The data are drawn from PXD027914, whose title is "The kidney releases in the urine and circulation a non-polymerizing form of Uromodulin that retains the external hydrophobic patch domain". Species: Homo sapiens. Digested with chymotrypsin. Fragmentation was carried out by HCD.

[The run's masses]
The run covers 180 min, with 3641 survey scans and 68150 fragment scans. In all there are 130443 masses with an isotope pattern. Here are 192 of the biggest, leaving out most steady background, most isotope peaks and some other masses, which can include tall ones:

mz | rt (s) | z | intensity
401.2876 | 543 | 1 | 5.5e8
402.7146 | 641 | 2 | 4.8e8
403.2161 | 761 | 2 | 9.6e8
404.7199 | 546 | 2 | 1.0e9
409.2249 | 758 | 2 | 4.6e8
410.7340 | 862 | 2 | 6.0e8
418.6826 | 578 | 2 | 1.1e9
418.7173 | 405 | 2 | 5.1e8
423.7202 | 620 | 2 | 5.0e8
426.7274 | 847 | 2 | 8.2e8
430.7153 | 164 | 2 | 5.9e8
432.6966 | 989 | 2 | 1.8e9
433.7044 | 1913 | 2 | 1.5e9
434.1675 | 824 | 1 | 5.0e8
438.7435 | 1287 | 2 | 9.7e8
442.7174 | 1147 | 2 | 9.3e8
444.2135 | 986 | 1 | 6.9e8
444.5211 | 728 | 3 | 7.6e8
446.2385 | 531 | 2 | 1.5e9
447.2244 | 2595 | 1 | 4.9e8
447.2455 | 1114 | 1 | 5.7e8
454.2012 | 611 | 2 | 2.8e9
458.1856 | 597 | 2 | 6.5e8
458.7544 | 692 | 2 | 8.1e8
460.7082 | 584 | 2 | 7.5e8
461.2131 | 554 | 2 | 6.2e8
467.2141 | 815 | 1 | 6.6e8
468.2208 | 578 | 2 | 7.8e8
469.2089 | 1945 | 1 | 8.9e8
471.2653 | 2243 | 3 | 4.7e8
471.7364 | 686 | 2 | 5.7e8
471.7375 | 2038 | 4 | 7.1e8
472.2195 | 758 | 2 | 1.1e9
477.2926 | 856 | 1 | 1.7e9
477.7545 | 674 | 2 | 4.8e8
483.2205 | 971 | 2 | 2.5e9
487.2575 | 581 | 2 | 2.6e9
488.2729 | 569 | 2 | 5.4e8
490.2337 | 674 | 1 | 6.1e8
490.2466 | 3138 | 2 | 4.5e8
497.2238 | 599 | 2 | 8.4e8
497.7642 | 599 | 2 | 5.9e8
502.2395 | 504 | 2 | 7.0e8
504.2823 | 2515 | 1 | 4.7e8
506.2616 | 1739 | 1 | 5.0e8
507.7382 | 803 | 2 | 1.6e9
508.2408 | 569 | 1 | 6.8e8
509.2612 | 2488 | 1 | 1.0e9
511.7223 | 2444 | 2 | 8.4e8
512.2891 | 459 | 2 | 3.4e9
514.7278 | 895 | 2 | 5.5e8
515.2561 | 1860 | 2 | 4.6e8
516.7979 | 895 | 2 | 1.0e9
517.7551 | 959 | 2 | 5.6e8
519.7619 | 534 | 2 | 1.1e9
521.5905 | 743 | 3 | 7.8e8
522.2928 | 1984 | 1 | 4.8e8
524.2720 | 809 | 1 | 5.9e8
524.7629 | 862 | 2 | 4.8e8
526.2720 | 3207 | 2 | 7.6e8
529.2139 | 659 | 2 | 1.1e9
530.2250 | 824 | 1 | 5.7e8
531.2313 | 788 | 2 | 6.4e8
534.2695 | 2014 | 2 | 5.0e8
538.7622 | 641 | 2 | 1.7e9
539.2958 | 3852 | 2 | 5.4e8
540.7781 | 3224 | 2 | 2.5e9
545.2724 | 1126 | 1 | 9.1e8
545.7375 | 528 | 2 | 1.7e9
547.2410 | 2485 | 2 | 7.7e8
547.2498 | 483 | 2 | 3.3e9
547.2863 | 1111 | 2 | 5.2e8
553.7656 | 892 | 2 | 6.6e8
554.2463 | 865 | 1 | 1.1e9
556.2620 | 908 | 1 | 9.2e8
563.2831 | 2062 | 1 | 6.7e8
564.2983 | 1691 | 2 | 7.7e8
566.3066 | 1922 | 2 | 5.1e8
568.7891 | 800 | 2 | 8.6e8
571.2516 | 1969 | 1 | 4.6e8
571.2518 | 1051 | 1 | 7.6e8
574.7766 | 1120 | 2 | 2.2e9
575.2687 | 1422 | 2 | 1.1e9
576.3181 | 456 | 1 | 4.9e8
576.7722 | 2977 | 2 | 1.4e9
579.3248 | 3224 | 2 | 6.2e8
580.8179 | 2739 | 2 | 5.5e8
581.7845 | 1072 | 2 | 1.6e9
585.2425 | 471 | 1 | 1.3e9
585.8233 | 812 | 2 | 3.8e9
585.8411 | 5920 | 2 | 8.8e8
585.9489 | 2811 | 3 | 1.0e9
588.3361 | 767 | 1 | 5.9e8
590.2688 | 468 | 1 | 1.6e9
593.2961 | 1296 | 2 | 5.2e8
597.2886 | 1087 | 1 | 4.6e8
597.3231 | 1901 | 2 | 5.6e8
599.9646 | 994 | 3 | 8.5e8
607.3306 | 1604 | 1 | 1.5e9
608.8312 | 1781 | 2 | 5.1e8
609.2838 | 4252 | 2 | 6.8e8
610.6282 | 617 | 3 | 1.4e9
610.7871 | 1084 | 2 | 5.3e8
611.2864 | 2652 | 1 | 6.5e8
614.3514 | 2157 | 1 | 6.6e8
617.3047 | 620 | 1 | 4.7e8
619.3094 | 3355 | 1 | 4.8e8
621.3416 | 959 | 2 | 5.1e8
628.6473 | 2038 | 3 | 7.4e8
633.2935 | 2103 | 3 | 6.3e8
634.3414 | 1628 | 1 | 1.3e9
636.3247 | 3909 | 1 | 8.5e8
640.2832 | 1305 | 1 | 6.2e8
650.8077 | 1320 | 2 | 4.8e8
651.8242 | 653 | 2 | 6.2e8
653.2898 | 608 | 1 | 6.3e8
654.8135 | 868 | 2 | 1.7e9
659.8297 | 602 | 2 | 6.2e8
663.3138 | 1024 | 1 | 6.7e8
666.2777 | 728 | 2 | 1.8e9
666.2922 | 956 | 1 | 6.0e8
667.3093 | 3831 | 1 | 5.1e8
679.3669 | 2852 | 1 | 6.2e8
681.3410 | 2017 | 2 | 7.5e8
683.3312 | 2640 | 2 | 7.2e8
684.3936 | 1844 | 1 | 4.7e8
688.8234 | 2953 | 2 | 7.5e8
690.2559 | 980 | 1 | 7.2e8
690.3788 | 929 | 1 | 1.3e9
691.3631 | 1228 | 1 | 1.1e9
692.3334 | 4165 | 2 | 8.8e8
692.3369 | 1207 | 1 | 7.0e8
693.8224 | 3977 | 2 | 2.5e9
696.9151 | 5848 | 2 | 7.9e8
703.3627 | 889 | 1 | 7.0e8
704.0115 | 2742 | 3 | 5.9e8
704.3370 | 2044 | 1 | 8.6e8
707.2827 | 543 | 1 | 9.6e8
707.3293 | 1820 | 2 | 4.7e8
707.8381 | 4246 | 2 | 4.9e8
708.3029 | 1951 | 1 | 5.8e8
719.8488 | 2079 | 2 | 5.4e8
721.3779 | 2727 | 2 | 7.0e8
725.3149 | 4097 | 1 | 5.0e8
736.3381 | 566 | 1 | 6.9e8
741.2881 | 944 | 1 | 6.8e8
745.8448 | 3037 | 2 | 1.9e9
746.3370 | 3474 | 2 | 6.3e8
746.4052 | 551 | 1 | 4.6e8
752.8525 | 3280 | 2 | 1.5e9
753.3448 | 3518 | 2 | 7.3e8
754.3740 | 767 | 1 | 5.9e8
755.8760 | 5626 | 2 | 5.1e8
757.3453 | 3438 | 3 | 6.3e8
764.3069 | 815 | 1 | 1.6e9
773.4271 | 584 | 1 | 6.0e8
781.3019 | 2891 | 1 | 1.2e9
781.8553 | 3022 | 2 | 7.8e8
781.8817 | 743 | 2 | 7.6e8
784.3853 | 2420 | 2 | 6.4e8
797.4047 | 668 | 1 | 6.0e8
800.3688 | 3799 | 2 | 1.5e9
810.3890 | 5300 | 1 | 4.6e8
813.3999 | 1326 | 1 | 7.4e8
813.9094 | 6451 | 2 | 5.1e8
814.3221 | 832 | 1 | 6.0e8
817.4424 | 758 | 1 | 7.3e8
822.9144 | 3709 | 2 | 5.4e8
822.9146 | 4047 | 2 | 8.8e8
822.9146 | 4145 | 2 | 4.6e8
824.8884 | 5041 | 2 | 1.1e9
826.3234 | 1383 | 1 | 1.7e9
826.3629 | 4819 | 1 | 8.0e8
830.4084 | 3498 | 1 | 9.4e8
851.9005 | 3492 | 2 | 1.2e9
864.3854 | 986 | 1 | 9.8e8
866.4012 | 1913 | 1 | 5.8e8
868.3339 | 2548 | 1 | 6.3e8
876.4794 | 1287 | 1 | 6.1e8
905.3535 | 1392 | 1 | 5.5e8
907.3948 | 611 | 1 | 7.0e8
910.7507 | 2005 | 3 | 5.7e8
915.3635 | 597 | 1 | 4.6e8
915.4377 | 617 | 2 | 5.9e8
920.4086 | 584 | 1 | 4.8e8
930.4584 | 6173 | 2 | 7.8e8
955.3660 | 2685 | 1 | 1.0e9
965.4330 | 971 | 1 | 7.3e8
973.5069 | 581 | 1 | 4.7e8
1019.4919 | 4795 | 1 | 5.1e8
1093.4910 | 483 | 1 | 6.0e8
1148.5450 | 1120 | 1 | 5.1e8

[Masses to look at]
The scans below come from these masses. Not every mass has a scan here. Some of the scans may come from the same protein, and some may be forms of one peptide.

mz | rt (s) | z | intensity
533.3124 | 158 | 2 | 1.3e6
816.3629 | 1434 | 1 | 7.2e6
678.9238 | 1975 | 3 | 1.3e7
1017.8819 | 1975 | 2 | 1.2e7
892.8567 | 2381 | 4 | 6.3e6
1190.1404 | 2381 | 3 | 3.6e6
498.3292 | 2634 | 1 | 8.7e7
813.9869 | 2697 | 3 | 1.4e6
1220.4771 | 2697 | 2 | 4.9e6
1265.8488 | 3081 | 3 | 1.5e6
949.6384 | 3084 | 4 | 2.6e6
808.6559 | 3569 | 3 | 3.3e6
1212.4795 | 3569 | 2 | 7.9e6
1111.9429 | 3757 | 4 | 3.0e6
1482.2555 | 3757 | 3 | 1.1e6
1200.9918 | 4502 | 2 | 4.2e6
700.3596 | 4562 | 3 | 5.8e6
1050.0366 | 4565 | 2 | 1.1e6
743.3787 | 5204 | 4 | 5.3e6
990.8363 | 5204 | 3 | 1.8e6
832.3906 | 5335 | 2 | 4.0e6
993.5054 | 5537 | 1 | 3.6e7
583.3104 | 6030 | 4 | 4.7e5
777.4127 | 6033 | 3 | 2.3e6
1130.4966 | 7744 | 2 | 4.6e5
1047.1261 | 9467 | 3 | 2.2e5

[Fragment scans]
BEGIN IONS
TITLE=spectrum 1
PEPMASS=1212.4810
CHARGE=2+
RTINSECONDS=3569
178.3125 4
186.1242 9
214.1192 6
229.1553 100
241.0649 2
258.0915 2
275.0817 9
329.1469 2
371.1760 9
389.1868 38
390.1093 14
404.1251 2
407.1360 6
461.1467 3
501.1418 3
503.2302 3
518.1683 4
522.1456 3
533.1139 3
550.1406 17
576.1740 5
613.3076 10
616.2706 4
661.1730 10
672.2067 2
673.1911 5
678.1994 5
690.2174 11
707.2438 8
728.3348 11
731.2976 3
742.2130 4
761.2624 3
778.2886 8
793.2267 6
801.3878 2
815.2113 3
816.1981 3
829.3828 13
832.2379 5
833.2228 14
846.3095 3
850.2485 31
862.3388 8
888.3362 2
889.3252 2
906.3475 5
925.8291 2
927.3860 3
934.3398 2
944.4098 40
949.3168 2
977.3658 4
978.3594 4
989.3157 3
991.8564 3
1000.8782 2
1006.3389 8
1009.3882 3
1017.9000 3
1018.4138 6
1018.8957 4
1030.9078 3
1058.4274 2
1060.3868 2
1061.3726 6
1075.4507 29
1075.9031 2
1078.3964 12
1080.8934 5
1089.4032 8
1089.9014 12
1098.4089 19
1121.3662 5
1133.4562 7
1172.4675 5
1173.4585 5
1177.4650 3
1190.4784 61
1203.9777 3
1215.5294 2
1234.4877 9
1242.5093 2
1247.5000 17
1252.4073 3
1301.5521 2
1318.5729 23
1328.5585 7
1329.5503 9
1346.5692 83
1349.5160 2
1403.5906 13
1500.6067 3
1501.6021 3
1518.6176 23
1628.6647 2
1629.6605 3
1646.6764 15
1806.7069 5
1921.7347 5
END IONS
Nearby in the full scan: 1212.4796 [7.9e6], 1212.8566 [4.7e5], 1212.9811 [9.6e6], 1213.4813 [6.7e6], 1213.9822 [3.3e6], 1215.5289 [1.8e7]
ID: NVDQRDTDMDGVGDQC[Carbamidomethyl]DNC[Carbamidomethyl]PL
Probability: 0.99
Annotation: {"229.1553": "y2", "1346.5692": "b12", "1190.4784": "b10", "944.4098": "b8", "389.1868": "y3", "1075.4507": "b9", "1318.5729": "a12", "1518.6176": "b14", "1098.4089": "b19 2+", "1247.5000": "b11", "550.1406": "internal C[Carbamidomethyl]DNC[Carbamidomethyl]", "1646.6764": "b15", "390.1093": "internal C[Carbamidomethyl]DN", "829.3828": "b7", "1403.5906": "b13", "1078.3964": "y9", "1089.9014": "b19-NH3 2+", "728.3348": "b6", "613.3076": "b5", "1234.4877": "y11", "275.0817": "internal NC[Carbamidomethyl]", "1329.5503": "b12-NH3", "186.1242": "a2", "371.1760": "y3-H2O", "778.2886": "y6", "1089.4032": "b19-H2O 2+", "1328.5585": "b12-H2O", "214.1192": "b2", "1061.3726": "y9-NH3", "1173.4585": "b10-NH3", "1921.7347": "b17", "906.3475": "y7", "1172.4675": "b10-H2O", "1806.7069": "b16", "518.1683": "internal QC[Carbamidomethyl]DN", "503.2302": "y4", "1009.3882": "b18-H2O 2+", "1177.4650": "y10", "1501.6021": "b14-NH3", "1500.6067": "b14-H2O", "761.2624": "y6-NH3", "461.1467": "internal GDQC[Carbamidomethyl]", "1203.9777": "prec-NH3 2+", "1629.6605": "b15-NH3", "927.3860": "b8-NH3", "258.0915": "internal C[Carbamidomethyl]P", "888.3362": "y7-H2O", "329.1469": "b3", "801.3878": "a7", "889.3252": "y7-NH3", "1349.5160": "y12", "404.1251": "internal DQC[Carbamidomethyl]", "1058.4274": "b9-NH3", "1060.3868": "y9-H2O", "1628.6647": "b15-H2O"}

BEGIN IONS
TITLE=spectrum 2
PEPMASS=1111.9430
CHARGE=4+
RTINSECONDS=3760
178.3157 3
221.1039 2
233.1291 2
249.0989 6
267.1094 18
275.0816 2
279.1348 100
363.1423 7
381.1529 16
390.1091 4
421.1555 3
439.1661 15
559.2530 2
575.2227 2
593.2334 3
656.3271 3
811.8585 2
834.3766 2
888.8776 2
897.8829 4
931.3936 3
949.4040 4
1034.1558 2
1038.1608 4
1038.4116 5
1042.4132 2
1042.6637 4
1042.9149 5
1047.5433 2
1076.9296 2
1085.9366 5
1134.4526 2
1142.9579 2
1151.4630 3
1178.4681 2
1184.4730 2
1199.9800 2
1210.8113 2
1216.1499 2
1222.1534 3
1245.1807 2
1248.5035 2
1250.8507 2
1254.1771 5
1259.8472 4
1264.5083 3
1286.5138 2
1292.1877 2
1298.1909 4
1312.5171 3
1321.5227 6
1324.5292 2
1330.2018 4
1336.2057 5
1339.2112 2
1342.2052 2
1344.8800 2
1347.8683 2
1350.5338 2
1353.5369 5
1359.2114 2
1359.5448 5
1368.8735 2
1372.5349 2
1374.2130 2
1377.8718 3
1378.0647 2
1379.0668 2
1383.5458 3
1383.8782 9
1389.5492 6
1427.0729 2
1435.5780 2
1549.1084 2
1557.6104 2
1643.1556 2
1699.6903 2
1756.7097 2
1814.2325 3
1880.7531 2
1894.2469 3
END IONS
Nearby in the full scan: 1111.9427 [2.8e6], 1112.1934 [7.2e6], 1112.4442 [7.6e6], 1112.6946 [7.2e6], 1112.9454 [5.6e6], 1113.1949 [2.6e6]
ID: EHNPDQLDSDSDRIGDTC[Carbamidomethyl]DNNQDIDEDGHQNNLDNC[Carbamidomethyl]PY
Probability: 0.99
Annotation: {"279.1348": "y2", "267.1094": "b2", "381.1529": "b3", "439.1661": "y3", "363.1423": "b3-H2O", "249.0989": "b2-H2O", "1389.5492": "b36 3+", "1321.5227": "b23 2+", "1085.9366": "b19 2+", "1336.2057": "b35 3+", "949.4040": "b8", "390.1091": "internal C[Carbamidomethyl]DN", "897.8829": "b16 2+", "1298.1909": "b34 3+", "1259.8472": "b33 3+", "421.1555": "y3-H2O", "1222.1534": "b32 3+", "1312.5171": "b23-H2O 2+", "593.2334": "b5", "931.3936": "b8-H2O", "1151.4630": "b10", "1142.9579": "b20 2+", "1427.0729": "b25-NH3 2+", "1557.6104": "b27 2+", "1076.9296": "b19-H2O 2+", "1435.5780": "b25 2+", "811.8585": "b14 2+", "888.8776": "b16-H2O 2+", "275.0816": "internal NC[Carbamidomethyl]", "834.3766": "b7", "1549.1084": "b27-NH3 2+", "1378.0647": "b24 2+", "1199.9800": "b21 2+", "575.2227": "b5-H2O", "1880.7531": "b33-NH3 2+"}

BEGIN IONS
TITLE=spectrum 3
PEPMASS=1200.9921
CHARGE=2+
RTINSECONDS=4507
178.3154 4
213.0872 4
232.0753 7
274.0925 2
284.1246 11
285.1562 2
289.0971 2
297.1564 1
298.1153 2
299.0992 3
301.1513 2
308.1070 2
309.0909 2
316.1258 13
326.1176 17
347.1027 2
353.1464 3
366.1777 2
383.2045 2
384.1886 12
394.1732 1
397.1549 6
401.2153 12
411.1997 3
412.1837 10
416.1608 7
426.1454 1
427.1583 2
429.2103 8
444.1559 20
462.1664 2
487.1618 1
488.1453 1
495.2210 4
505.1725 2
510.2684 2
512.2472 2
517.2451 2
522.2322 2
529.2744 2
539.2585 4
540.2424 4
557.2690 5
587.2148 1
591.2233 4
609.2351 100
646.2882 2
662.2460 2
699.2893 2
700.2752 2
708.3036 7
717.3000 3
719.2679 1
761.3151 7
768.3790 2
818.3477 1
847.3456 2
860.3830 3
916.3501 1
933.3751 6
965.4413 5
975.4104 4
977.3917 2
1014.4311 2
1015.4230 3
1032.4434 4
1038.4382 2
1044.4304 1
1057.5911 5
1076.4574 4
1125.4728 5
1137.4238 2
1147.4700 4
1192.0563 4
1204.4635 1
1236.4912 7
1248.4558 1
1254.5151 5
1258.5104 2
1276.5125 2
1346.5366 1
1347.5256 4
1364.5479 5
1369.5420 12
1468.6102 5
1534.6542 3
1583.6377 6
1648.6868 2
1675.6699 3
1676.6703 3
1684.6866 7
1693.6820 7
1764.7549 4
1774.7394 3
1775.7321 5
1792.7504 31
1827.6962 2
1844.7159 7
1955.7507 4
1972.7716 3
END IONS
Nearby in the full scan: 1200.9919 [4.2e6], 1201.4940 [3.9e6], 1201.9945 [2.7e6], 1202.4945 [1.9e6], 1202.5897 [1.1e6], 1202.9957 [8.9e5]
ID: SGNGIQC[Carbamidomethyl]TDVDEC[Carbamidomethyl]KEVPDAC[Carbamidomethyl]F
Probability: 0.99
Annotation: {"609.2351": "y5", "1792.7504": "b16", "444.1559": "internal PDAC[Carbamidomethyl]", "326.1176": "y2", "316.1258": "b4", "401.2153": "a5", "1369.5420": "y11", "284.1246": "internal PDA", "412.1837": "b5-NH3", "429.2103": "b5", "1844.7159": "y15", "708.3036": "y6", "1693.6820": "b15", "232.0753": "internal AC[Carbamidomethyl]", "1684.6866": "y14", "1583.6377": "y13", "933.3751": "b9", "397.1549": "y3", "1125.4728": "y9", "1775.7321": "b16-NH3", "557.2690": "b6", "1254.5151": "y10", "1468.6102": "y12", "965.4413": "y8", "1147.4700": "b11", "1032.4434": "b10", "1764.7549": "a16", "539.2585": "b6-H2O", "1955.7507": "y16-NH3", "213.0872": "internal PD", "540.2424": "b6-NH3", "591.2233": "y5-H2O", "1774.7394": "b16-H2O", "717.3000": "b7", "1676.6703": "b15-NH3", "1015.4230": "b10-NH3", "1972.7716": "y16", "411.1997": "b5-H2O", "299.0992": "b4-NH3", "1675.6699": "b15-H2O", "308.1070": "y2-H2O", "505.1725": "internal QC[Carbamidomethyl]TD", "1014.4311": "b10-H2O", "700.2752": "b7-NH3", "347.1027": "internal DAC[Carbamidomethyl]", "298.1153": "b4-H2O", "1276.5125": "b12", "285.1562": "internal NGI", "847.3456": "b15 2+", "289.0971": "internal QC[Carbamidomethyl]", "517.2451": "internal C[Carbamidomethyl]KEV", "1827.6962": "y15-NH3", "529.2744": "a6", "1038.4382": "b19 2+", "1258.5104": "b12-H2O", "699.2893": "b7-H2O", "818.3477": "b8", "916.3501": "b9-NH3"}

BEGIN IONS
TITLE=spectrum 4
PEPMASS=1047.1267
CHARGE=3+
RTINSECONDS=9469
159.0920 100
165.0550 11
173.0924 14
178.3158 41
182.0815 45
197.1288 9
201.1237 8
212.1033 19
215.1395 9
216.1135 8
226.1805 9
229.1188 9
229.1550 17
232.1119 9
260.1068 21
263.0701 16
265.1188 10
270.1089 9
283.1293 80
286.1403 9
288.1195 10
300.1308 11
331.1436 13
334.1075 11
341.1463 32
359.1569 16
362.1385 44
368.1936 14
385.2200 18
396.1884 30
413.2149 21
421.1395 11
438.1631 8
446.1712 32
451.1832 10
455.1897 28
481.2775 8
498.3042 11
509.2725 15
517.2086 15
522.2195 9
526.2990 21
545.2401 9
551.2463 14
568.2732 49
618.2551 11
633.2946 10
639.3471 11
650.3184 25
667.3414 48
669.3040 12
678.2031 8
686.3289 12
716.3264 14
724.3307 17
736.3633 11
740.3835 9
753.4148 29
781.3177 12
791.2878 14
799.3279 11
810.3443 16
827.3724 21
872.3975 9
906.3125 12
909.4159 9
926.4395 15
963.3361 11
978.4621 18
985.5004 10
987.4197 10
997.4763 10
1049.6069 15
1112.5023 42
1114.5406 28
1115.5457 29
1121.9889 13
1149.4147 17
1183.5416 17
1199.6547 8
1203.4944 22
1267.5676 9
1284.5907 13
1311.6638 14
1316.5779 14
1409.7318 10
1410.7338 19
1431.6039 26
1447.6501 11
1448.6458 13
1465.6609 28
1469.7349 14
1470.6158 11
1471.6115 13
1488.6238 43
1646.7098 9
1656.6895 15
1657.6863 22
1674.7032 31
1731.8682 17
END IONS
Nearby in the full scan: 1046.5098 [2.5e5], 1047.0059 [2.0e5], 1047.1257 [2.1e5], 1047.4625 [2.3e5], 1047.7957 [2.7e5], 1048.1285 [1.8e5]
ID: AGNGIIC[Carbamidomethyl]GEDTDLDGWPNENLVC[Carbamidomethyl]VAN[Deamidated]ATY
Probability: 0.60
Close rivals: AGNGIIC[Carbamidomethyl]GEDTDLDGWPNEN[Deamidated]LVC[Carbamidomethyl]VANATY (confidence 0.20); AGNGIIC[Carbamidomethyl]GEDTDLDGWPN[Deamidated]ENLVC[Carbamidomethyl]VANATY (confidence 0.15)
The peaks do not settle the modification site.
Annotation (best match): {"159.0920": "imm W", "283.1293": "y2", "568.2732": "internal PNENL", "667.3414": "internal PNENLV", "182.0815": "y1", "1488.6238": "b15", "446.1712": "internal C[Carbamidomethyl]VAN[Deamidated]", "341.1463": "internal PNE", "1674.7032": "b16", "396.1884": "b5-NH3", "455.1897": "internal PNEN", "1465.6609": "y13", "1431.6039": "b14", "1657.6863": "b16-NH3", "1203.4944": "b12", "413.2149": "b5", "526.2990": "b6", "385.2200": "a5", "359.1569": "internal AN[Deamidated]AT", "509.2725": "b6-NH3", "1656.6895": "b16-H2O", "1316.5779": "b13", "331.1436": "internal IC[Carbamidomethyl]G", "1448.6458": "y13-NH3", "1471.6115": "b15-NH3", "669.3040": "b7-NH3", "781.3177": "y7-H2O", "686.3289": "b7", "1447.6501": "y13-H2O", "1470.6158": "b15-H2O", "799.3279": "y7", "498.3042": "a6", "300.1308": "b4", "451.1832": "y4-H2O", "288.1195": "internal N[Deamidated]AT", "265.1188": "y2-H2O", "987.4197": "b10", "1646.7098": "a16", "872.3975": "b9", "270.1089": "internal N[Deamidated]AT-H2O", "286.1403": "internal LDG", "522.2195": "y5-H2O"}

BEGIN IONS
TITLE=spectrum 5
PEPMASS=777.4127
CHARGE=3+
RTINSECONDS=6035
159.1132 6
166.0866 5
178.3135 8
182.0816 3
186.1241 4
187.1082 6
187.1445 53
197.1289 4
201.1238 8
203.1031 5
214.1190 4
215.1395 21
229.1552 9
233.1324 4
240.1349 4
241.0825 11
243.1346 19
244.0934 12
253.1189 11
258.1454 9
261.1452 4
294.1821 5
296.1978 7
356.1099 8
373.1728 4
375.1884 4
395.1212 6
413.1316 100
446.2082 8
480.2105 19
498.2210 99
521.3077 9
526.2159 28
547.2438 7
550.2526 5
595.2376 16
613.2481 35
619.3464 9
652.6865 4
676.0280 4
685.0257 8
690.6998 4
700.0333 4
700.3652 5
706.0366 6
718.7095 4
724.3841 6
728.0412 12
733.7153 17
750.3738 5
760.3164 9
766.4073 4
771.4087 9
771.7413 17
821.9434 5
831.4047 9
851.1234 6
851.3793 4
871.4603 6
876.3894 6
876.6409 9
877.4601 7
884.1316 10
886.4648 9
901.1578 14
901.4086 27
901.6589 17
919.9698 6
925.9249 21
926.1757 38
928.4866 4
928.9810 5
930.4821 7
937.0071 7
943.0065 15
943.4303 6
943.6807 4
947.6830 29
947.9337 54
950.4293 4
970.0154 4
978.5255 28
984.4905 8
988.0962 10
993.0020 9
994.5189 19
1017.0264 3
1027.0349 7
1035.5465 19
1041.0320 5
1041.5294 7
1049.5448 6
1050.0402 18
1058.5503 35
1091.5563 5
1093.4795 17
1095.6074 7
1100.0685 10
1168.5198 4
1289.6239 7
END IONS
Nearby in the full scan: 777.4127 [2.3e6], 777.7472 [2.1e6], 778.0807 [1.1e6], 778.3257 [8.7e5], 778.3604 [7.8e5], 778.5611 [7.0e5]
ID: TLQDSIRKVTEENKELANEL
Probability: 0.99
Annotation: {"187.1445": "a2", "1058.5503": "y18 2+", "978.5255": "b17 2+", "215.1395": "b2", "243.1346": "y2-H2O", "1035.5465": "b18 2+", "994.5189": "y17 2+", "1050.0402": "y18-NH3 2+", "771.7413": "prec-NH3 3+", "943.0065": "b16 2+", "1100.0685": "b19 2+", "886.4648": "b15 2+", "771.4087": "prec-H2O 3+", "521.3077": "b9 2+", "937.0071": "y16 2+", "1027.0349": "b18-NH3 2+", "1289.6239": "y11", "877.4601": "b15-H2O 2+", "1041.5294": "y9-H2O", "1049.5448": "y18-H2O 2+", "706.0366": "y18 3+", "928.9810": "y16-NH3 2+ M+1", "821.9434": "b14 2+", "1091.5563": "b19-NH3 2+", "375.1884": "y3", "970.0154": "b17-NH3 2+", "197.1289": "b2-H2O", "261.1452": "y2", "928.4866": "y16-NH3 2+"}

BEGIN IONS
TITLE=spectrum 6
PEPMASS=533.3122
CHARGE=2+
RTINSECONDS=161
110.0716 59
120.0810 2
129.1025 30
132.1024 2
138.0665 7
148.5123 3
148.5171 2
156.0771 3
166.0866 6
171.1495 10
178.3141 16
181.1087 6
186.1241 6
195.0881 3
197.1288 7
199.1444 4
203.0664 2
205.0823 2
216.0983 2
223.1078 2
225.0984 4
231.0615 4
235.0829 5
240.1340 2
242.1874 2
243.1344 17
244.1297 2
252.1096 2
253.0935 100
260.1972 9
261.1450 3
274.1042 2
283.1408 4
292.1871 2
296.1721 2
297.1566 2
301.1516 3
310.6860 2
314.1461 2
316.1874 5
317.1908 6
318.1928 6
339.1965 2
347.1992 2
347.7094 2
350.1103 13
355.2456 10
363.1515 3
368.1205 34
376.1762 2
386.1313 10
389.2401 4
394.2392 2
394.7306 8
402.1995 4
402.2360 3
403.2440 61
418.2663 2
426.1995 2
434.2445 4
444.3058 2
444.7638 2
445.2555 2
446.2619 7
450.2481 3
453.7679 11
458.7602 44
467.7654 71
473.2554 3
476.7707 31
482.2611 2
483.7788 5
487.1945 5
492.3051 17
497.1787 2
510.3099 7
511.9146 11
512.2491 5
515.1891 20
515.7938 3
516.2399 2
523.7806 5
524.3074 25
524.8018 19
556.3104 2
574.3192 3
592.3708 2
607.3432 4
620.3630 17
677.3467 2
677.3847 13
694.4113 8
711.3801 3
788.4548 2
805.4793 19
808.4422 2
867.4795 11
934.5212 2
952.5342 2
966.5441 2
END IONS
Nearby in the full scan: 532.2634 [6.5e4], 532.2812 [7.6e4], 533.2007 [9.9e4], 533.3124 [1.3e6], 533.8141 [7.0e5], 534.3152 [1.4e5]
ID: VVRHQGKEL
Probability: 0.99
Annotation: {"467.7654": "b8 2+", "403.2440": "b7 2+", "110.0716": "imm H", "458.7602": "b8-H2O 2+", "524.3074": "prec-H2O 2+", "524.8018": "prec-NH3 2+", "805.4793": "b7", "492.3051": "b4", "620.3630": "b5", "243.1344": "y2-H2O", "677.3847": "b6", "867.4795": "y7", "171.1495": "a2", "355.2456": "b3", "394.7306": "b7-NH3 2+", "446.2619": "y4", "186.1241": "internal GK", "483.7788": "y8 2+", "389.2401": "y3", "199.1444": "b2", "434.2445": "y7 2+", "574.3192": "y5", "711.3801": "y6", "261.1450": "y2", "556.3104": "y5-H2O", "132.1024": "y1", "339.1965": "b6 2+", "966.5441": "y8", "310.6860": "b5 2+", "934.5212": "b8", "592.3708": "a5", "788.4548": "b7-NH3", "394.2392": "b7-H2O 2+"}

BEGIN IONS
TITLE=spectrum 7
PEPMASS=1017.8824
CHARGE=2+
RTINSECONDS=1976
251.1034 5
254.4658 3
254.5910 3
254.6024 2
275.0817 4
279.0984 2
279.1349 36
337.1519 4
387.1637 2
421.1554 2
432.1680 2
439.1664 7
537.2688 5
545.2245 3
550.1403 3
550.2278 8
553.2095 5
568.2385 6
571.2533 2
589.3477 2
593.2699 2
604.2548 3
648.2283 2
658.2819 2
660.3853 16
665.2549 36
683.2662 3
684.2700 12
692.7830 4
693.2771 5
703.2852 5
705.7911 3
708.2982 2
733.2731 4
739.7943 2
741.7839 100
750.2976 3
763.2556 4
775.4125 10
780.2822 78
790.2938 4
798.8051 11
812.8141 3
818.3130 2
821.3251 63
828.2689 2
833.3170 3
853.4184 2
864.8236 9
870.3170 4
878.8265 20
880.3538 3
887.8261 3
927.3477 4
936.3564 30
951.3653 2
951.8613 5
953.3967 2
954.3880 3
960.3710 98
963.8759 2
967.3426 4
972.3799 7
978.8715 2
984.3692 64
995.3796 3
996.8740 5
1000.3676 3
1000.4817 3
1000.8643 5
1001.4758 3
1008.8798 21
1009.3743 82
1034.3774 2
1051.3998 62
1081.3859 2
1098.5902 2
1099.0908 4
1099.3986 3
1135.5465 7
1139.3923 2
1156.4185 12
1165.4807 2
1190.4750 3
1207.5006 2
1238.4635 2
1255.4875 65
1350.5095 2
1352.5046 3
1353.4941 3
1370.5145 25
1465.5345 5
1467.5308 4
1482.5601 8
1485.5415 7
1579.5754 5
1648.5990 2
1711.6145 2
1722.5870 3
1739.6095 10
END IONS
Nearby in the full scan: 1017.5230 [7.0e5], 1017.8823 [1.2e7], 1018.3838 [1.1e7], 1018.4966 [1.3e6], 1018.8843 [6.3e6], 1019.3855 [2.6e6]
ID: DYDRDDVGDRC[Carbamidomethyl]DNC[Carbamidomethyl]PY
Probability: 0.99
Annotation: {"741.7839": "b12 2+", "960.3710": "y15 2+", "1009.3743": "prec-NH3 2+", "780.2822": "b6", "1255.4875": "y10", "984.3692": "y7", "821.3251": "y13 2+", "1051.3998": "b9", "279.1349": "y2", "665.2549": "b5", "1370.5145": "y11", "1008.8798": "prec-H2O 2+", "878.8265": "b14 2+", "684.2700": "b11 2+", "1156.4185": "y9", "798.8051": "b13 2+", "1739.6095": "b14-NH3", "550.2278": "b4", "1482.5601": "b12", "1485.5415": "y12", "439.1664": "y3", "553.2095": "y4", "1579.5754": "b13-NH3", "951.8613": "y15-NH3 2+", "1465.5345": "b12-NH3", "251.1034": "a2", "733.2731": "b12-NH3 2+", "927.3477": "b15 2+", "1467.5308": "y12-H2O", "763.2556": "b6-NH3", "790.2938": "b13-NH3 2+", "275.0817": "internal NC[Carbamidomethyl]", "967.3426": "y7-NH3", "1353.4941": "y11-NH3", "604.2548": "b10 2+", "1190.4750": "b10-NH3", "812.8141": "y13-NH3 2+", "1352.5046": "y11-H2O", "1099.3986": "y8", "550.1403": "internal C[Carbamidomethyl]DNC[Carbamidomethyl]", "387.1637": "internal DRD", "951.3653": "y15-H2O 2+", "432.1680": "internal DRC[Carbamidomethyl]", "1081.3859": "y8-H2O", "1207.5006": "b10", "648.2283": "b5-NH3", "279.0984": "b2", "1238.4635": "y10-NH3", "1139.3923": "y9-NH3", "1034.3774": "b9-NH3", "421.1554": "y3-H2O", "828.2689": "y6", "1350.5095": "b11-NH3"}

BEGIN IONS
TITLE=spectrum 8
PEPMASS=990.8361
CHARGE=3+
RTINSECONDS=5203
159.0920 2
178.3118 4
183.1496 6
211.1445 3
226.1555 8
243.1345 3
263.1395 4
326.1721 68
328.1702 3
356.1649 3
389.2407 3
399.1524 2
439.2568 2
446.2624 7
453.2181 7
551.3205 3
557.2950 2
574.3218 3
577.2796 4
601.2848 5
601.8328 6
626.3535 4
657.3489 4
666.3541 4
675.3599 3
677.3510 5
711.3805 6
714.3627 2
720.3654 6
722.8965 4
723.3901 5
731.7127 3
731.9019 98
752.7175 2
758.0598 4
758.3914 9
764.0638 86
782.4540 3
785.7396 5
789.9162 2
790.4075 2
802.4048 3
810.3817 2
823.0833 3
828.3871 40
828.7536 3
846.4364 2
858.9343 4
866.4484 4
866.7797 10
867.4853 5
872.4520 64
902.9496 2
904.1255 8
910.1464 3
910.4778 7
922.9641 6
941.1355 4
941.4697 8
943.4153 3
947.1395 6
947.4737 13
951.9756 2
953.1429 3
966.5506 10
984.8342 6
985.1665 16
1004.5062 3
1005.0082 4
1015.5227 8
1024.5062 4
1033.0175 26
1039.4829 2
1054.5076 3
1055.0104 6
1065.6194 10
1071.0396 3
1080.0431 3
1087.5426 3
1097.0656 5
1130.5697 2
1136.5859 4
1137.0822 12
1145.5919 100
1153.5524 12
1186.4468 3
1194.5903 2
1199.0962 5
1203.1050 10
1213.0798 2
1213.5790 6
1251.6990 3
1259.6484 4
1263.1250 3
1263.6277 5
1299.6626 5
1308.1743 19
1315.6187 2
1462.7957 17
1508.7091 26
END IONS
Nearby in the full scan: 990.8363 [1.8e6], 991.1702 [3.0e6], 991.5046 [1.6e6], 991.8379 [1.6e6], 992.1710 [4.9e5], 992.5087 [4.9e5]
Against scan 6, this peptide measures about 1904.88 Da heavier. Shared peaks include that scan's y3, y4, y5, y6, y7 and y8. Shifted by that mass, divided by the ion's charge: scan 6's b5 2+ to 1263.1250 (b22 2+ here).
ID: [Gln->pyro-Glu]-QMIPLDPKGTSQNDPNWVVRHQGKEL
Probability: 0.99
Annotation: {"1145.5919": "y20 2+", "731.9019": "y12 2+", "326.1721": "internal PLD", "872.4520": "y23 3+", "1033.0175": "y18 2+", "1508.7091": "b14", "1308.1743": "y23 2+", "1462.7957": "y12", "985.1665": "prec-NH3 3+", "1137.0822": "y20-NH3 2+", "1203.1050": "y21 2+", "1065.6194": "y9", "966.5506": "y8", "226.1555": "internal PK", "446.2624": "y4", "910.4778": "y24 3+ M+1", "453.2181": "b4", "984.8342": "prec-H2O 3+", "183.1496": "internal IP-CO", "711.3805": "y6", "867.4853": "y7", "723.3901": "y12-NH3 2+", "1263.6277": "b22 2+ M+1", "1299.6626": "y23-NH3 2+", "1199.0962": "b21 2+", "1097.0656": "y19 2+", "1005.0082": "y17 2+ M+1", "1136.5859": "y20-H2O 2+", "1259.6484": "y22 2+", "626.3535": "y10 2+", "1024.5062": "y18-NH3 2+", "722.8965": "y12-H2O 2+", "910.1464": "y24 3+", "574.3218": "y5", "356.1649": "b3", "328.1702": "a3", "551.3205": "internal PLDPK", "1263.1250": "b22 2+", "211.1445": "internal IP", "1004.5062": "y17 2+", "243.1345": "y2-H2O", "389.2407": "y3", "1251.6990": "y10", "439.2568": "internal IPLD", "1194.5903": "y21-NH3 2+", "1130.5697": "b20 2+", "557.2950": "y5-NH3", "846.4364": "y14 2+", "159.0920": "imm W"}

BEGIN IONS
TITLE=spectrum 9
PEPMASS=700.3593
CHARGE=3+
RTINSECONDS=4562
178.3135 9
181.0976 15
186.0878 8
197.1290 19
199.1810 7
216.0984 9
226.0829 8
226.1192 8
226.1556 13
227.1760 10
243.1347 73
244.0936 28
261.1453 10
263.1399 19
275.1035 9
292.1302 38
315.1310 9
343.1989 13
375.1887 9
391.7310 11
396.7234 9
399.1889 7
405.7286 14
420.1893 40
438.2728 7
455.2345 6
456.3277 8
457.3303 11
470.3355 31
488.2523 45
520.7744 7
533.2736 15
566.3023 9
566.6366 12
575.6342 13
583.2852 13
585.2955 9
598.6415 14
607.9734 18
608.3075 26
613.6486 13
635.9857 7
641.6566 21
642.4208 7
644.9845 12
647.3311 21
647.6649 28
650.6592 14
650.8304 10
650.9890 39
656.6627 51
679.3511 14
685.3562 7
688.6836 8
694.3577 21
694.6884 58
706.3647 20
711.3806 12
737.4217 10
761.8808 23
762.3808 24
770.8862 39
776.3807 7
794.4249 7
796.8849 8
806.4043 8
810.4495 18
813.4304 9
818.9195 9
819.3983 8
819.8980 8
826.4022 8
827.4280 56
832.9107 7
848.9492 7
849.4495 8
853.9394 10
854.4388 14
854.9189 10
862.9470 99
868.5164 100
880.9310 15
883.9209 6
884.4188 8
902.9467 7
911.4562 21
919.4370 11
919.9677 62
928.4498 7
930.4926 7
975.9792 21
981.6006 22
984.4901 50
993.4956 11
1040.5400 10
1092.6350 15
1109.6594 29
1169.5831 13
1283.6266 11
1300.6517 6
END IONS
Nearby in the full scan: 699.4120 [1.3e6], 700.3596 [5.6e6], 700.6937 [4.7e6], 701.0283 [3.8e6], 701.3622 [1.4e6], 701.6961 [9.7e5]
Against scan 5, this peptide measures about 231.16 Da lighter. Shared peaks include that scan's y2 and y3. Shifted by that mass, divided by the ion's charge: scan 5's b9 2+ to 405.7286 (b7 2+ here), b14 2+ to 706.3647 (b12 2+ here), b15 2+ to 770.8862 (b13 2+ here), b16 2+ to 827.4280 (b14 2+ here), b17 2+ to 862.9470 (b15 2+ here).
ID: [Gln->pyro-Glu]-QDSIRKVTEENKELANEL
Probability: 0.99
Annotation: {"862.9470": "b15 2+", "243.1347": "y2-H2O", "919.9677": "b16 2+", "694.6884": "prec-NH3 3+", "827.4280": "b14 2+", "984.4901": "b17 2+", "770.8862": "b13 2+", "244.0936": "internal EN", "762.3808": "b13-H2O 2+ M+1", "761.8808": "b13-H2O 2+", "694.3577": "prec-H2O 3+", "911.4562": "b16-NH3 2+", "975.9792": "b17-NH3 2+", "706.3647": "b12 2+", "810.4495": "b7", "405.7286": "b7 2+", "854.4388": "b15-NH3 2+", "583.2852": "b5", "1169.5831": "b10", "711.3806": "b6", "1283.6266": "b11", "261.1453": "y2", "1040.5400": "b9", "853.9394": "b15-H2O 2+", "375.1887": "y3", "396.7234": "b7-H2O 2+", "216.0984": "internal EN-CO", "818.9195": "b14-NH3 2+", "315.1310": "internal ANE", "585.2955": "b10 2+", "226.0829": "internal EN-H2O", "186.0878": "internal AN", "930.4926": "y8", "520.7744": "b9 2+"}

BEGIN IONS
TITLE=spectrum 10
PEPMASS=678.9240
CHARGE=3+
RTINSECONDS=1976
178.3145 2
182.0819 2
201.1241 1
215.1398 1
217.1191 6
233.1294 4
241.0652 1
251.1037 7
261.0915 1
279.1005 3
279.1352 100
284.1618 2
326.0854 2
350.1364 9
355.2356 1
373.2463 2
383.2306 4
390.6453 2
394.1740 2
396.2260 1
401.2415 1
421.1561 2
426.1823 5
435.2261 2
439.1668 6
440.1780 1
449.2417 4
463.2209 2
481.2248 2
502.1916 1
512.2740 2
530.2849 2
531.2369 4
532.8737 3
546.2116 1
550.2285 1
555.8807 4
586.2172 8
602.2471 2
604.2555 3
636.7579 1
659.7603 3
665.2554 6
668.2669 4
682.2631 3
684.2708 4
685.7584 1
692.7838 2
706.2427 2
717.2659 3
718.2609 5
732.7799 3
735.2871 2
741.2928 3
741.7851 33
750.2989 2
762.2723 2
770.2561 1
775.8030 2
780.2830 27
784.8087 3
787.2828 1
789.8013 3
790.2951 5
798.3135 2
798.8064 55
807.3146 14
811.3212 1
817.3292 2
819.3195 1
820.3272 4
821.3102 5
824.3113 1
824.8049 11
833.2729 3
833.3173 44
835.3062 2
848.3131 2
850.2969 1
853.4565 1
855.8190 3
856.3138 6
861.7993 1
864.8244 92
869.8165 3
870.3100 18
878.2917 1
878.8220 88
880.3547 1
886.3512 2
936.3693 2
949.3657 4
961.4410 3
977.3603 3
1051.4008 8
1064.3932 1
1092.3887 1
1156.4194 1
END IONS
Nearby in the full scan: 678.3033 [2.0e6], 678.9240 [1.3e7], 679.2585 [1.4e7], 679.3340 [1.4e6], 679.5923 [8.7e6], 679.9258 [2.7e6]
Same neutral mass as scan 7, in a different charge state and at about the same time. Shared peaks include that scan's b10 2+, b11 2+, b12 2+, b13 2+, b14 2+, y2, y3 and y9.
ID: DYDRDDVGDRC[Carbamidomethyl]DNC[Carbamidomethyl]PY
Probability: 0.99
Annotation: {"279.1352": "y2", "878.8220": "b14 2+", "798.8064": "b13 2+", "741.7851": "b12 2+", "780.2830": "b6", "870.3100": "b14-NH3 2+", "1051.4008": "b9", "251.1037": "a2", "665.2554": "b5", "439.1668": "y3", "790.2951": "b13-NH3 2+", "684.2708": "b11 2+", "604.2555": "b10 2+", "869.8165": "b14-H2O 2+", "732.7799": "b12-H2O 2+", "279.1005": "b2", "789.8013": "b13-H2O 2+", "182.0819": "y1", "421.1561": "y3-H2O", "936.3693": "b8", "390.6453": "b6 2+", "762.2723": "b6-H2O", "261.0915": "b2-H2O", "440.1780": "b7 2+", "1156.4194": "y9", "502.1916": "internal DRDD", "546.2116": "internal RC[Carbamidomethyl]DN", "685.7584": "y11 2+", "550.2285": "b4"}

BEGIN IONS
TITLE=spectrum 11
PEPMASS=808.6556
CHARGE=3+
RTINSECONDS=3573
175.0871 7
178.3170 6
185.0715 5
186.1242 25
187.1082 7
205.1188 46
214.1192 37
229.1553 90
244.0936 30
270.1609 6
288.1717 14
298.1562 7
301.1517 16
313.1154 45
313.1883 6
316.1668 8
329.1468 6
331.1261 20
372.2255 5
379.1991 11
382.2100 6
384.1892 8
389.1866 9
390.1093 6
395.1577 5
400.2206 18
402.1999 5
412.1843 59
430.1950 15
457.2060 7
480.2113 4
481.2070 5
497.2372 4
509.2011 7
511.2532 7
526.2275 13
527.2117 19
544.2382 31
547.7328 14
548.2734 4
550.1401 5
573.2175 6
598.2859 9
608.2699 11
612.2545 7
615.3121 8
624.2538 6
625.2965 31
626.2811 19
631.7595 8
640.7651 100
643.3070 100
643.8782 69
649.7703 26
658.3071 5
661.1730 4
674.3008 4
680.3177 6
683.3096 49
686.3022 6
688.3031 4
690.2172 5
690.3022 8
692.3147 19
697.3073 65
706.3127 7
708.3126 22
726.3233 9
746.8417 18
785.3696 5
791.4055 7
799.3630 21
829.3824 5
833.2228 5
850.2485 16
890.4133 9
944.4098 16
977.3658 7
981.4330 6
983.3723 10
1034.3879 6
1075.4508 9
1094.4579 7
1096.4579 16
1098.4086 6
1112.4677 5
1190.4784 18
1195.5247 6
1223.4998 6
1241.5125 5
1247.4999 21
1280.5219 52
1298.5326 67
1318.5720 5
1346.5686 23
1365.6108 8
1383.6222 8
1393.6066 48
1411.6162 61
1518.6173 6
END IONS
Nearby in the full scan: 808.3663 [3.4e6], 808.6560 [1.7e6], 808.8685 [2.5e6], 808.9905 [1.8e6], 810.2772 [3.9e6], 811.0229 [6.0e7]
The same neutral mass as scan 1, in a different charge state and at about the same time. Recurring here: scan 1's b9, b10, b11, b12, b14, b19 2+, y2 and y3.
ID: NVDQRDTDMDGVGDQC[Carbamidomethyl]DNC[Carbamidomethyl]PL
Probability: 0.99
Annotation: {"229.1553": "y2", "214.1192": "b2", "186.1242": "a2", "1346.5686": "b12", "1247.4999": "b11", "1190.4784": "b10", "301.1517": "a3", "944.4098": "b8", "389.1866": "y3", "1075.4508": "b9", "457.2060": "b4", "329.1468": "b3", "1518.6173": "b14", "624.2538": "b11 2+", "1098.4086": "b19 2+", "1318.5720": "a12", "829.3824": "b7"}

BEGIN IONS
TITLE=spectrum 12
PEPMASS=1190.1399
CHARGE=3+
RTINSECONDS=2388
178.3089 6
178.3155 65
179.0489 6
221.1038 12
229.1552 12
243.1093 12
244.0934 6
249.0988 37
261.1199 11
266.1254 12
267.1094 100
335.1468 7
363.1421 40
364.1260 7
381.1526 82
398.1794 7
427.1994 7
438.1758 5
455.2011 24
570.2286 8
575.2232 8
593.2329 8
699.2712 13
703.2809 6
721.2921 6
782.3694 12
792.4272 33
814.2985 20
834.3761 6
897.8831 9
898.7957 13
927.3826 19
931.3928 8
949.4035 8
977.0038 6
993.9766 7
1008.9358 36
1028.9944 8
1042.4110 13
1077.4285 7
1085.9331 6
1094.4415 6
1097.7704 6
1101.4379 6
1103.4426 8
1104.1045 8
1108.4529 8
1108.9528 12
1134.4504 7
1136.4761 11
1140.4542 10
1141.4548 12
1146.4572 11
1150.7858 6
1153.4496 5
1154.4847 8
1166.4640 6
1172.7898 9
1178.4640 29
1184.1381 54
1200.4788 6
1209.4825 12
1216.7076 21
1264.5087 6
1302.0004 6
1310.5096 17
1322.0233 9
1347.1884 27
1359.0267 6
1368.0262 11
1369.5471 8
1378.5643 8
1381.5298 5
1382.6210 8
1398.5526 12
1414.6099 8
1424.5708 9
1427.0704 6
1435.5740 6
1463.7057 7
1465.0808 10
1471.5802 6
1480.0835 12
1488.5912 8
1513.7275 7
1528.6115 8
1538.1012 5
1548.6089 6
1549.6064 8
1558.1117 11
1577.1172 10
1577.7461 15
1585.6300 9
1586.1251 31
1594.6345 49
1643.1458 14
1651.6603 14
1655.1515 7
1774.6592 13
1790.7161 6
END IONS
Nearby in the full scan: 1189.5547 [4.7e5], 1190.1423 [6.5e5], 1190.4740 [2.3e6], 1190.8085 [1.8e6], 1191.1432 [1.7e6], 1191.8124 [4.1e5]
Relative to scan 2, this peptide measures about 876.35 Da lighter. Recurring here: scan 2's b2, b3, b5, b7, b8, b16 2+, b19 2+ and b25 2+.
ID: EHNPDQLDSDSDRIGDTC[Carbamidomethyl]DNNQDIDEDGHQN
Probability: 0.99
Annotation: {"267.1094": "b2", "381.1526": "b3", "1184.1381": "prec-H2O 3+", "1594.6345": "y28 2+", "363.1421": "b3-H2O", "249.0988": "b2-H2O", "1586.1251": "b28 2+", "455.2011": "y4", "814.2985": "y7", "927.3826": "y8", "1310.5096": "y23 2+", "1651.6603": "y29 2+", "1643.1458": "y29-NH3 2+", "699.2712": "y6", "1774.6592": "y15", "1042.4110": "y9", "1209.4825": "y21 2+", "243.1093": "y2-H2O", "266.1254": "internal HQ", "1480.0835": "y26-NH3 2+", "1398.5526": "y12", "1108.9528": "y19 2+ M+1", "1368.0262": "y24 2+", "261.1199": "y2", "1577.1172": "b28-H2O 2+", "1585.6300": "y28-H2O 2+", "897.8831": "b16 2+", "1424.5708": "y25 2+", "570.2286": "y5", "1369.5471": "b24-NH3 2+", "1488.5912": "y26 2+", "593.2329": "b5", "949.4035": "b8", "575.2232": "b5-H2O", "931.3928": "b8-H2O", "1108.4529": "y19 2+", "398.1794": "y3", "1077.4285": "b19-NH3 2+", "364.1260": "b3-NH3", "703.2809": "b6-H2O", "1200.4788": "y21-H2O 2+", "1302.0004": "y23-NH3 2+", "1359.0267": "y24-H2O 2+", "1435.5740": "b25 2+", "834.3761": "b7", "721.2921": "b6", "1085.9331": "b19 2+", "1427.0704": "b25-NH3 2+", "1548.6089": "b27-H2O 2+", "244.0934": "y2-NH3", "1101.4379": "y29 3+", "1153.4496": "y10-NH3", "438.1758": "y4-NH3", "1381.5298": "y12-NH3"}

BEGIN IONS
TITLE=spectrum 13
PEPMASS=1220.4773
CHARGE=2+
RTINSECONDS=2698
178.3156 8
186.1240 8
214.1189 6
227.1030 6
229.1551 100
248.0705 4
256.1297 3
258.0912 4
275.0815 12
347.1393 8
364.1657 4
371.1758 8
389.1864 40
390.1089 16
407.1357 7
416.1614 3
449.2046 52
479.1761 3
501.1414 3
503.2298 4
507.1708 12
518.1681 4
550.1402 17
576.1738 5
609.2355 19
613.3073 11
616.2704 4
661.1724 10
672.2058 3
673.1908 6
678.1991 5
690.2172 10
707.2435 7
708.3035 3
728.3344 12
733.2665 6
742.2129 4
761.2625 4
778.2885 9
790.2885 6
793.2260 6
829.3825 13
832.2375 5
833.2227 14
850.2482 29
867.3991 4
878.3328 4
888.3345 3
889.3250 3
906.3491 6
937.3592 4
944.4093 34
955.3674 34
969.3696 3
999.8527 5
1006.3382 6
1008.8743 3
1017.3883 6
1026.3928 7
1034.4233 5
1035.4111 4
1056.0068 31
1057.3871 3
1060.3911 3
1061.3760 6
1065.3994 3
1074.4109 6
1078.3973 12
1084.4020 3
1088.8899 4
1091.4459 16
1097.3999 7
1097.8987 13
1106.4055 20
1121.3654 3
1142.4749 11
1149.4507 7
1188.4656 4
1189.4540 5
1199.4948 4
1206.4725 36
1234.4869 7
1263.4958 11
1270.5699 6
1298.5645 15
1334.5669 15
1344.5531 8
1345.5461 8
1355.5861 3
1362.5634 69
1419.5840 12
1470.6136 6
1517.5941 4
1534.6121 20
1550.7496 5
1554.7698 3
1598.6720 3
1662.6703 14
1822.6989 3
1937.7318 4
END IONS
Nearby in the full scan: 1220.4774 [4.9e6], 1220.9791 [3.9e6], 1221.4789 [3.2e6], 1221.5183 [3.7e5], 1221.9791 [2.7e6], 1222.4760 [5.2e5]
Relative to scan 1, the neutral mass is about 15.99 Da heavier. Recurring here: scan 1's b8, y2, y3, y4, y6, y7, y9 and y11. Moved by the same mass: scan 1's b9 to 1091.4459, b10 to 1206.4725, b11 to 1263.4958, b12 to 1362.5634, b13 to 1419.5840.
ID: NVDQRDTDM[Oxidation]DGVGDQC[Carbamidomethyl]DNC[Carbamidomethyl]PL
Probability: 0.99
Annotation: {"229.1551": "y2", "1362.5634": "b12", "389.1864": "y3", "1206.4725": "b10", "944.4093": "b8", "1534.6121": "b14", "1106.4055": "b19 2+", "550.1402": "internal C[Carbamidomethyl]DNC[Carbamidomethyl]", "390.1089": "internal C[Carbamidomethyl]DN", "1091.4459": "b9", "1334.5669": "a12", "1298.5645": "b12-CH4SO", "1662.6703": "b15", "829.3825": "b7", "1097.8987": "b19-NH3 2+", "728.3344": "b6", "1419.5840": "b13", "1078.3973": "y9", "275.0815": "internal NC[Carbamidomethyl]", "613.3073": "b5", "1263.4958": "b11", "1142.4749": "b10-CH4SO", "778.2885": "y6", "371.1758": "y3-H2O", "1345.5461": "b12-NH3", "186.1240": "a2", "1344.5531": "b12-H2O", "1097.3999": "b19-H2O 2+", "1234.4869": "y11", "1026.3928": "b18 2+", "1470.6136": "b14-CH4SO", "1074.4109": "b9-NH3", "906.3491": "y7", "1061.3760": "y9-NH3", "1017.3883": "b18-H2O 2+", "214.1189": "b2", "1189.4540": "b10-NH3", "1188.4656": "b10-H2O", "1937.7318": "b17", "258.0912": "internal C[Carbamidomethyl]P", "518.1681": "internal QC[Carbamidomethyl]DN", "503.2298": "y4", "761.2625": "y6-NH3", "1199.4948": "b11-CH4SO", "1517.5941": "b14-NH3", "888.3345": "y7-H2O", "1822.6989": "b16", "1355.5861": "b13-CH4SO", "1598.6720": "b15-CH4SO", "889.3250": "y7-NH3", "1060.3911": "y9-H2O", "969.3696": "b17 2+"}

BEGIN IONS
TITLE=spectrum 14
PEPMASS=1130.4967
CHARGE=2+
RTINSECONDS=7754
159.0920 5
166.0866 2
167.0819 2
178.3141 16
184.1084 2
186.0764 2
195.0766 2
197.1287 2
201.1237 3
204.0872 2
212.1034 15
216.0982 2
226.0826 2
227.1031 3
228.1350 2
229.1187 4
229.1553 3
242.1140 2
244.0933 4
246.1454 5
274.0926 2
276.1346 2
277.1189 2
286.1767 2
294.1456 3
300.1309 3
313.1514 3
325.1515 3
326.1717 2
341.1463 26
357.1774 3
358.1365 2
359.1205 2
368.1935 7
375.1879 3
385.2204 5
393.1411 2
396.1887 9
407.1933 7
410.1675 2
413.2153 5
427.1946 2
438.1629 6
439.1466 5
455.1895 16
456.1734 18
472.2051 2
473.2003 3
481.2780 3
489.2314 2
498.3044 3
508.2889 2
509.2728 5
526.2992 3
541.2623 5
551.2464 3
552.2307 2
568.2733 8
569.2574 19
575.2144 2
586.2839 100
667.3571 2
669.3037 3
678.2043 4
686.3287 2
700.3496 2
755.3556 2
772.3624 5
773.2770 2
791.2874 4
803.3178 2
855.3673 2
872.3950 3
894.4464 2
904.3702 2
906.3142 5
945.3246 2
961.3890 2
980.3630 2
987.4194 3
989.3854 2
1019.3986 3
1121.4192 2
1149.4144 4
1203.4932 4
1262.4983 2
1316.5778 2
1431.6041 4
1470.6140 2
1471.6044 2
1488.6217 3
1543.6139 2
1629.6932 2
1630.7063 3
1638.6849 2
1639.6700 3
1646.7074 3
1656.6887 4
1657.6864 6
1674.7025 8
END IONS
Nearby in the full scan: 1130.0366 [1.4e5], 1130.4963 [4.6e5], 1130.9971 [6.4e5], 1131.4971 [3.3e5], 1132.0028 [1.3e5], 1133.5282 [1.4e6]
ID: AGNGIIC[Carbamidomethyl]GEDTDLDGWPNENL
Probability: 0.99
Annotation: {"586.2839": "y5", "341.1463": "internal PNE", "569.2574": "y5-NH3", "455.1895": "internal PNEN", "212.1034": "internal PN", "396.1887": "b5-NH3", "568.2733": "y5-H2O", "1674.7025": "b16", "1657.6864": "b16-NH3", "772.3624": "y6", "246.1454": "y2", "413.2153": "b5", "159.0920": "imm W", "385.2204": "a5", "509.2728": "b6-NH3", "1656.6887": "b16-H2O", "244.0933": "internal NE", "229.1187": "y2-NH3", "1431.6041": "b14", "1203.4932": "b12", "526.2992": "b6", "357.1774": "y3-H2O", "872.3950": "b9", "1488.6217": "b15", "375.1879": "y3", "300.1309": "b4", "1646.7074": "a16", "987.4194": "b10", "498.3044": "a6", "669.3037": "b7-NH3", "686.3287": "b7", "855.3673": "b9-NH3", "358.1365": "internal NEN", "489.2314": "y4", "508.2889": "b6-H2O", "1471.6044": "b15-NH3", "228.1350": "y2-H2O", "472.2051": "y4-NH3", "1316.5778": "b13", "184.1084": "internal PN-CO", "1470.6140": "b15-H2O", "226.0826": "b3-NH3", "216.0982": "internal NE-CO"}

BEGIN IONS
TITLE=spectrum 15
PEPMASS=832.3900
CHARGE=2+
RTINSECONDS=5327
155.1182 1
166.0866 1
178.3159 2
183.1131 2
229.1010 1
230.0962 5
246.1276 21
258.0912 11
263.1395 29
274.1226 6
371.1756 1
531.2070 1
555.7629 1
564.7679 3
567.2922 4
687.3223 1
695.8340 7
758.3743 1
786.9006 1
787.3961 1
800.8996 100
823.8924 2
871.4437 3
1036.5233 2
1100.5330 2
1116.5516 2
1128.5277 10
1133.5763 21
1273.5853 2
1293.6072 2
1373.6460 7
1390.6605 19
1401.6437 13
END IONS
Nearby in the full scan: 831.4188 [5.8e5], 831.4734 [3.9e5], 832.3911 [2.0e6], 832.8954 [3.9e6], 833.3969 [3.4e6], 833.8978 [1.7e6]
ID: C[Carbamidomethyl]LPC[Carbamidomethyl]PPRFTGSQPF
Probability: 0.99
Annotation: {"263.1395": "y2", "1133.5763": "y10", "246.1276": "a2", "1390.6605": "y12", "1401.6437": "b12", "258.0912": "internal PC[Carbamidomethyl]", "695.8340": "y12 2+", "1373.6460": "y12-NH3", "274.1226": "b2", "230.0962": "internal PC[Carbamidomethyl]-CO", "567.2922": "y10 2+", "1116.5516": "y10-NH3", "1293.6072": "y11", "1036.5233": "y9", "1273.5853": "b11", "166.0866": "y1", "687.3223": "y12-NH3 2+", "371.1756": "b3", "531.2070": "b4"}

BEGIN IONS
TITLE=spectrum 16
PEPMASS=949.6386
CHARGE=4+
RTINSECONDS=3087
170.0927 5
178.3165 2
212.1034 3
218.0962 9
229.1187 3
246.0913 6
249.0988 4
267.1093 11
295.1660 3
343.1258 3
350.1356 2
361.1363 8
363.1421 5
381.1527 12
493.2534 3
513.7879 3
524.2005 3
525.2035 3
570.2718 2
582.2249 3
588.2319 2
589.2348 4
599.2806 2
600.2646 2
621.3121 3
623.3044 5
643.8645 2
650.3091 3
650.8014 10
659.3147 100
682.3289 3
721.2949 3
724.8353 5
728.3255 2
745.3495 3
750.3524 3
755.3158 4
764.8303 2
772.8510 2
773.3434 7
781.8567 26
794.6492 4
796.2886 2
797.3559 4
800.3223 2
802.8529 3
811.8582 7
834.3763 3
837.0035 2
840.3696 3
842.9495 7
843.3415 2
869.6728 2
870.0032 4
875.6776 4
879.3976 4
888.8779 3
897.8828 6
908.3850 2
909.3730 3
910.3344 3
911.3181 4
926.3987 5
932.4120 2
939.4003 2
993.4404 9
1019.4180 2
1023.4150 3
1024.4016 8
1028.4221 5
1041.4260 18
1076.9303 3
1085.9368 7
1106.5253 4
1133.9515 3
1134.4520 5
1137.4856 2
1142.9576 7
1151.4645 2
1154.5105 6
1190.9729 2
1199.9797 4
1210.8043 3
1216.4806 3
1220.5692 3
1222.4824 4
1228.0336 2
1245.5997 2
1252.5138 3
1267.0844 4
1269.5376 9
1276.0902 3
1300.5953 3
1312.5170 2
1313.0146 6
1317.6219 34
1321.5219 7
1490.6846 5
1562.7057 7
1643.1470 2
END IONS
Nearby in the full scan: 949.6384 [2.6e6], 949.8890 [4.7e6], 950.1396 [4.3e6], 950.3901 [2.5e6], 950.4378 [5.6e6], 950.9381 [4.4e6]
Relative to scan 12, the neutral mass is about 227.13 Da heavier. Shared peaks include that scan's b2, b3, b6, b7, b16 2+ and b19 2+. Moved by the same mass: scan 12's y4 to 682.3289 (y6 here), y5 to 797.3559 (y7 here), y6 to 926.3987 (y8 here), y7 to 1041.4260 (y9 here), y8 to 1154.5105 (y10 here).
ID: EHNPDQLDSDSDRIGDTC[Carbamidomethyl]DNNQDIDEDGHQNNL
Probability: 0.99
Annotation: {"1041.4260": "y9", "381.1527": "b3", "267.1093": "b2", "1269.5376": "y11", "1024.4016": "y9-NH3", "1321.5219": "b23 2+", "811.8582": "b14 2+", "1142.9576": "b20 2+", "1085.9368": "b19 2+", "1313.0146": "b23-NH3 2+", "1154.5105": "y10", "897.8828": "b16 2+", "926.3987": "y8", "1134.4520": "b20-H2O 2+ M+1", "363.1421": "b3-H2O", "1028.4221": "b18 2+", "797.3559": "y7", "1199.9797": "b21 2+", "249.0988": "b2-H2O", "755.3158": "b13 2+", "682.3289": "y6", "1076.9303": "b19-H2O 2+", "1023.4150": "y9-H2O", "1252.5138": "y11-NH3", "1133.9515": "b20-H2O 2+", "909.3730": "y8-NH3", "888.8779": "b16-H2O 2+", "229.1187": "y2-NH3", "721.2949": "b6", "802.8529": "b14-H2O 2+", "840.3696": "b15 2+", "834.3763": "b7", "1019.4180": "b9-NH3", "939.4003": "b17-H2O 2+", "1312.5170": "b23-H2O 2+", "800.3223": "b21 3+", "1151.4645": "b10", "908.3850": "y8-H2O", "1190.9729": "b21-H2O 2+", "1137.4856": "y10-NH3"}

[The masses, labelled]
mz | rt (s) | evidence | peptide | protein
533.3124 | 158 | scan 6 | VVRHQGKEL | THBS1
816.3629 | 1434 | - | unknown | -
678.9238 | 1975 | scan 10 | DYDRDDVGDRC[Carbamidomethyl]DNC[Carbamidomethyl]PY | THBS1
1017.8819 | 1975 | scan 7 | DYDRDDVGDRC[Carbamidomethyl]DNC[Carbamidomethyl]PY | THBS1
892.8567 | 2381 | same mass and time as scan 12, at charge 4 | EHNPDQLDSDSDRIGDTC[Carbamidomethyl]DNNQDIDEDGHQN | THBS1
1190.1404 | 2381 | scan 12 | EHNPDQLDSDSDRIGDTC[Carbamidomethyl]DNNQDIDEDGHQN | THBS1
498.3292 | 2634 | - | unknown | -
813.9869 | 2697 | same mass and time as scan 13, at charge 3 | NVDQRDTDM[Oxidation]DGVGDQC[Carbamidomethyl]DNC[Carbamidomethyl]PL | THBS1
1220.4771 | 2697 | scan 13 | NVDQRDTDM[Oxidation]DGVGDQC[Carbamidomethyl]DNC[Carbamidomethyl]PL | THBS1
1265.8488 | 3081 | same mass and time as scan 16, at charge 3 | EHNPDQLDSDSDRIGDTC[Carbamidomethyl]DNNQDIDEDGHQNNL | THBS1
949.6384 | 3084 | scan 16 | EHNPDQLDSDSDRIGDTC[Carbamidomethyl]DNNQDIDEDGHQNNL | THBS1
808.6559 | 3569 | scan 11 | NVDQRDTDMDGVGDQC[Carbamidomethyl]DNC[Carbamidomethyl]PL | THBS1
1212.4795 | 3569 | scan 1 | NVDQRDTDMDGVGDQC[Carbamidomethyl]DNC[Carbamidomethyl]PL | THBS1
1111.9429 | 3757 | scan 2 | EHNPDQLDSDSDRIGDTC[Carbamidomethyl]DNNQDIDEDGHQNNLDNC[Carbamidomethyl]PY | THBS1
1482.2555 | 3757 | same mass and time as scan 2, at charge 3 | EHNPDQLDSDSDRIGDTC[Carbamidomethyl]DNNQDIDEDGHQNNLDNC[Carbamidomethyl]PY | THBS1
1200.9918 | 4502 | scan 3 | SGNGIQC[Carbamidomethyl]TDVDEC[Carbamidomethyl]KEVPDAC[Carbamidomethyl]F | THBS1
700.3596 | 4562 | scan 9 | [Gln->pyro-Glu]-QDSIRKVTEENKELANEL | THBS1
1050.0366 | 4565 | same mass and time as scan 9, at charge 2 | [Gln->pyro-Glu]-QDSIRKVTEENKELANEL | THBS1
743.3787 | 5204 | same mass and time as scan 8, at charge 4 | [Gln->pyro-Glu]-QMIPLDPKGTSQNDPNWVVRHQGKEL | THBS1
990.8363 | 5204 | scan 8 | [Gln->pyro-Glu]-QMIPLDPKGTSQNDPNWVVRHQGKEL | THBS1
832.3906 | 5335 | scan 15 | C[Carbamidomethyl]LPC[Carbamidomethyl]PPRFTGSQPF | THBS1
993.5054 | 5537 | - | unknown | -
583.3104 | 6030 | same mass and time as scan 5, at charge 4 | TLQDSIRKVTEENKELANEL | THBS1
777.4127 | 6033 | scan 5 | TLQDSIRKVTEENKELANEL | THBS1
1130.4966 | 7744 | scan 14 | AGNGIIC[Carbamidomethyl]GEDTDLDGWPNENL | THBS1
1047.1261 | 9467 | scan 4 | AGNGIIC[Carbamidomethyl]GEDTDLDGWPNENLVC[Carbamidomethyl]VAN[Deamidated]ATY (site uncertain) | THBS1

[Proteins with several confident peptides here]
- Scans 1, 2, 3, 4, 5, 6, 7, 8, 9, 10, 11, 12, 13, 14, 15 and 16: 13 peptides of Thrombospondin-1 (THBS1, P07996). These scans cover residues 293-312, 580-600, 617-630, 683-711, 764-779, 818-876 and 961-986 of its 1170 residues.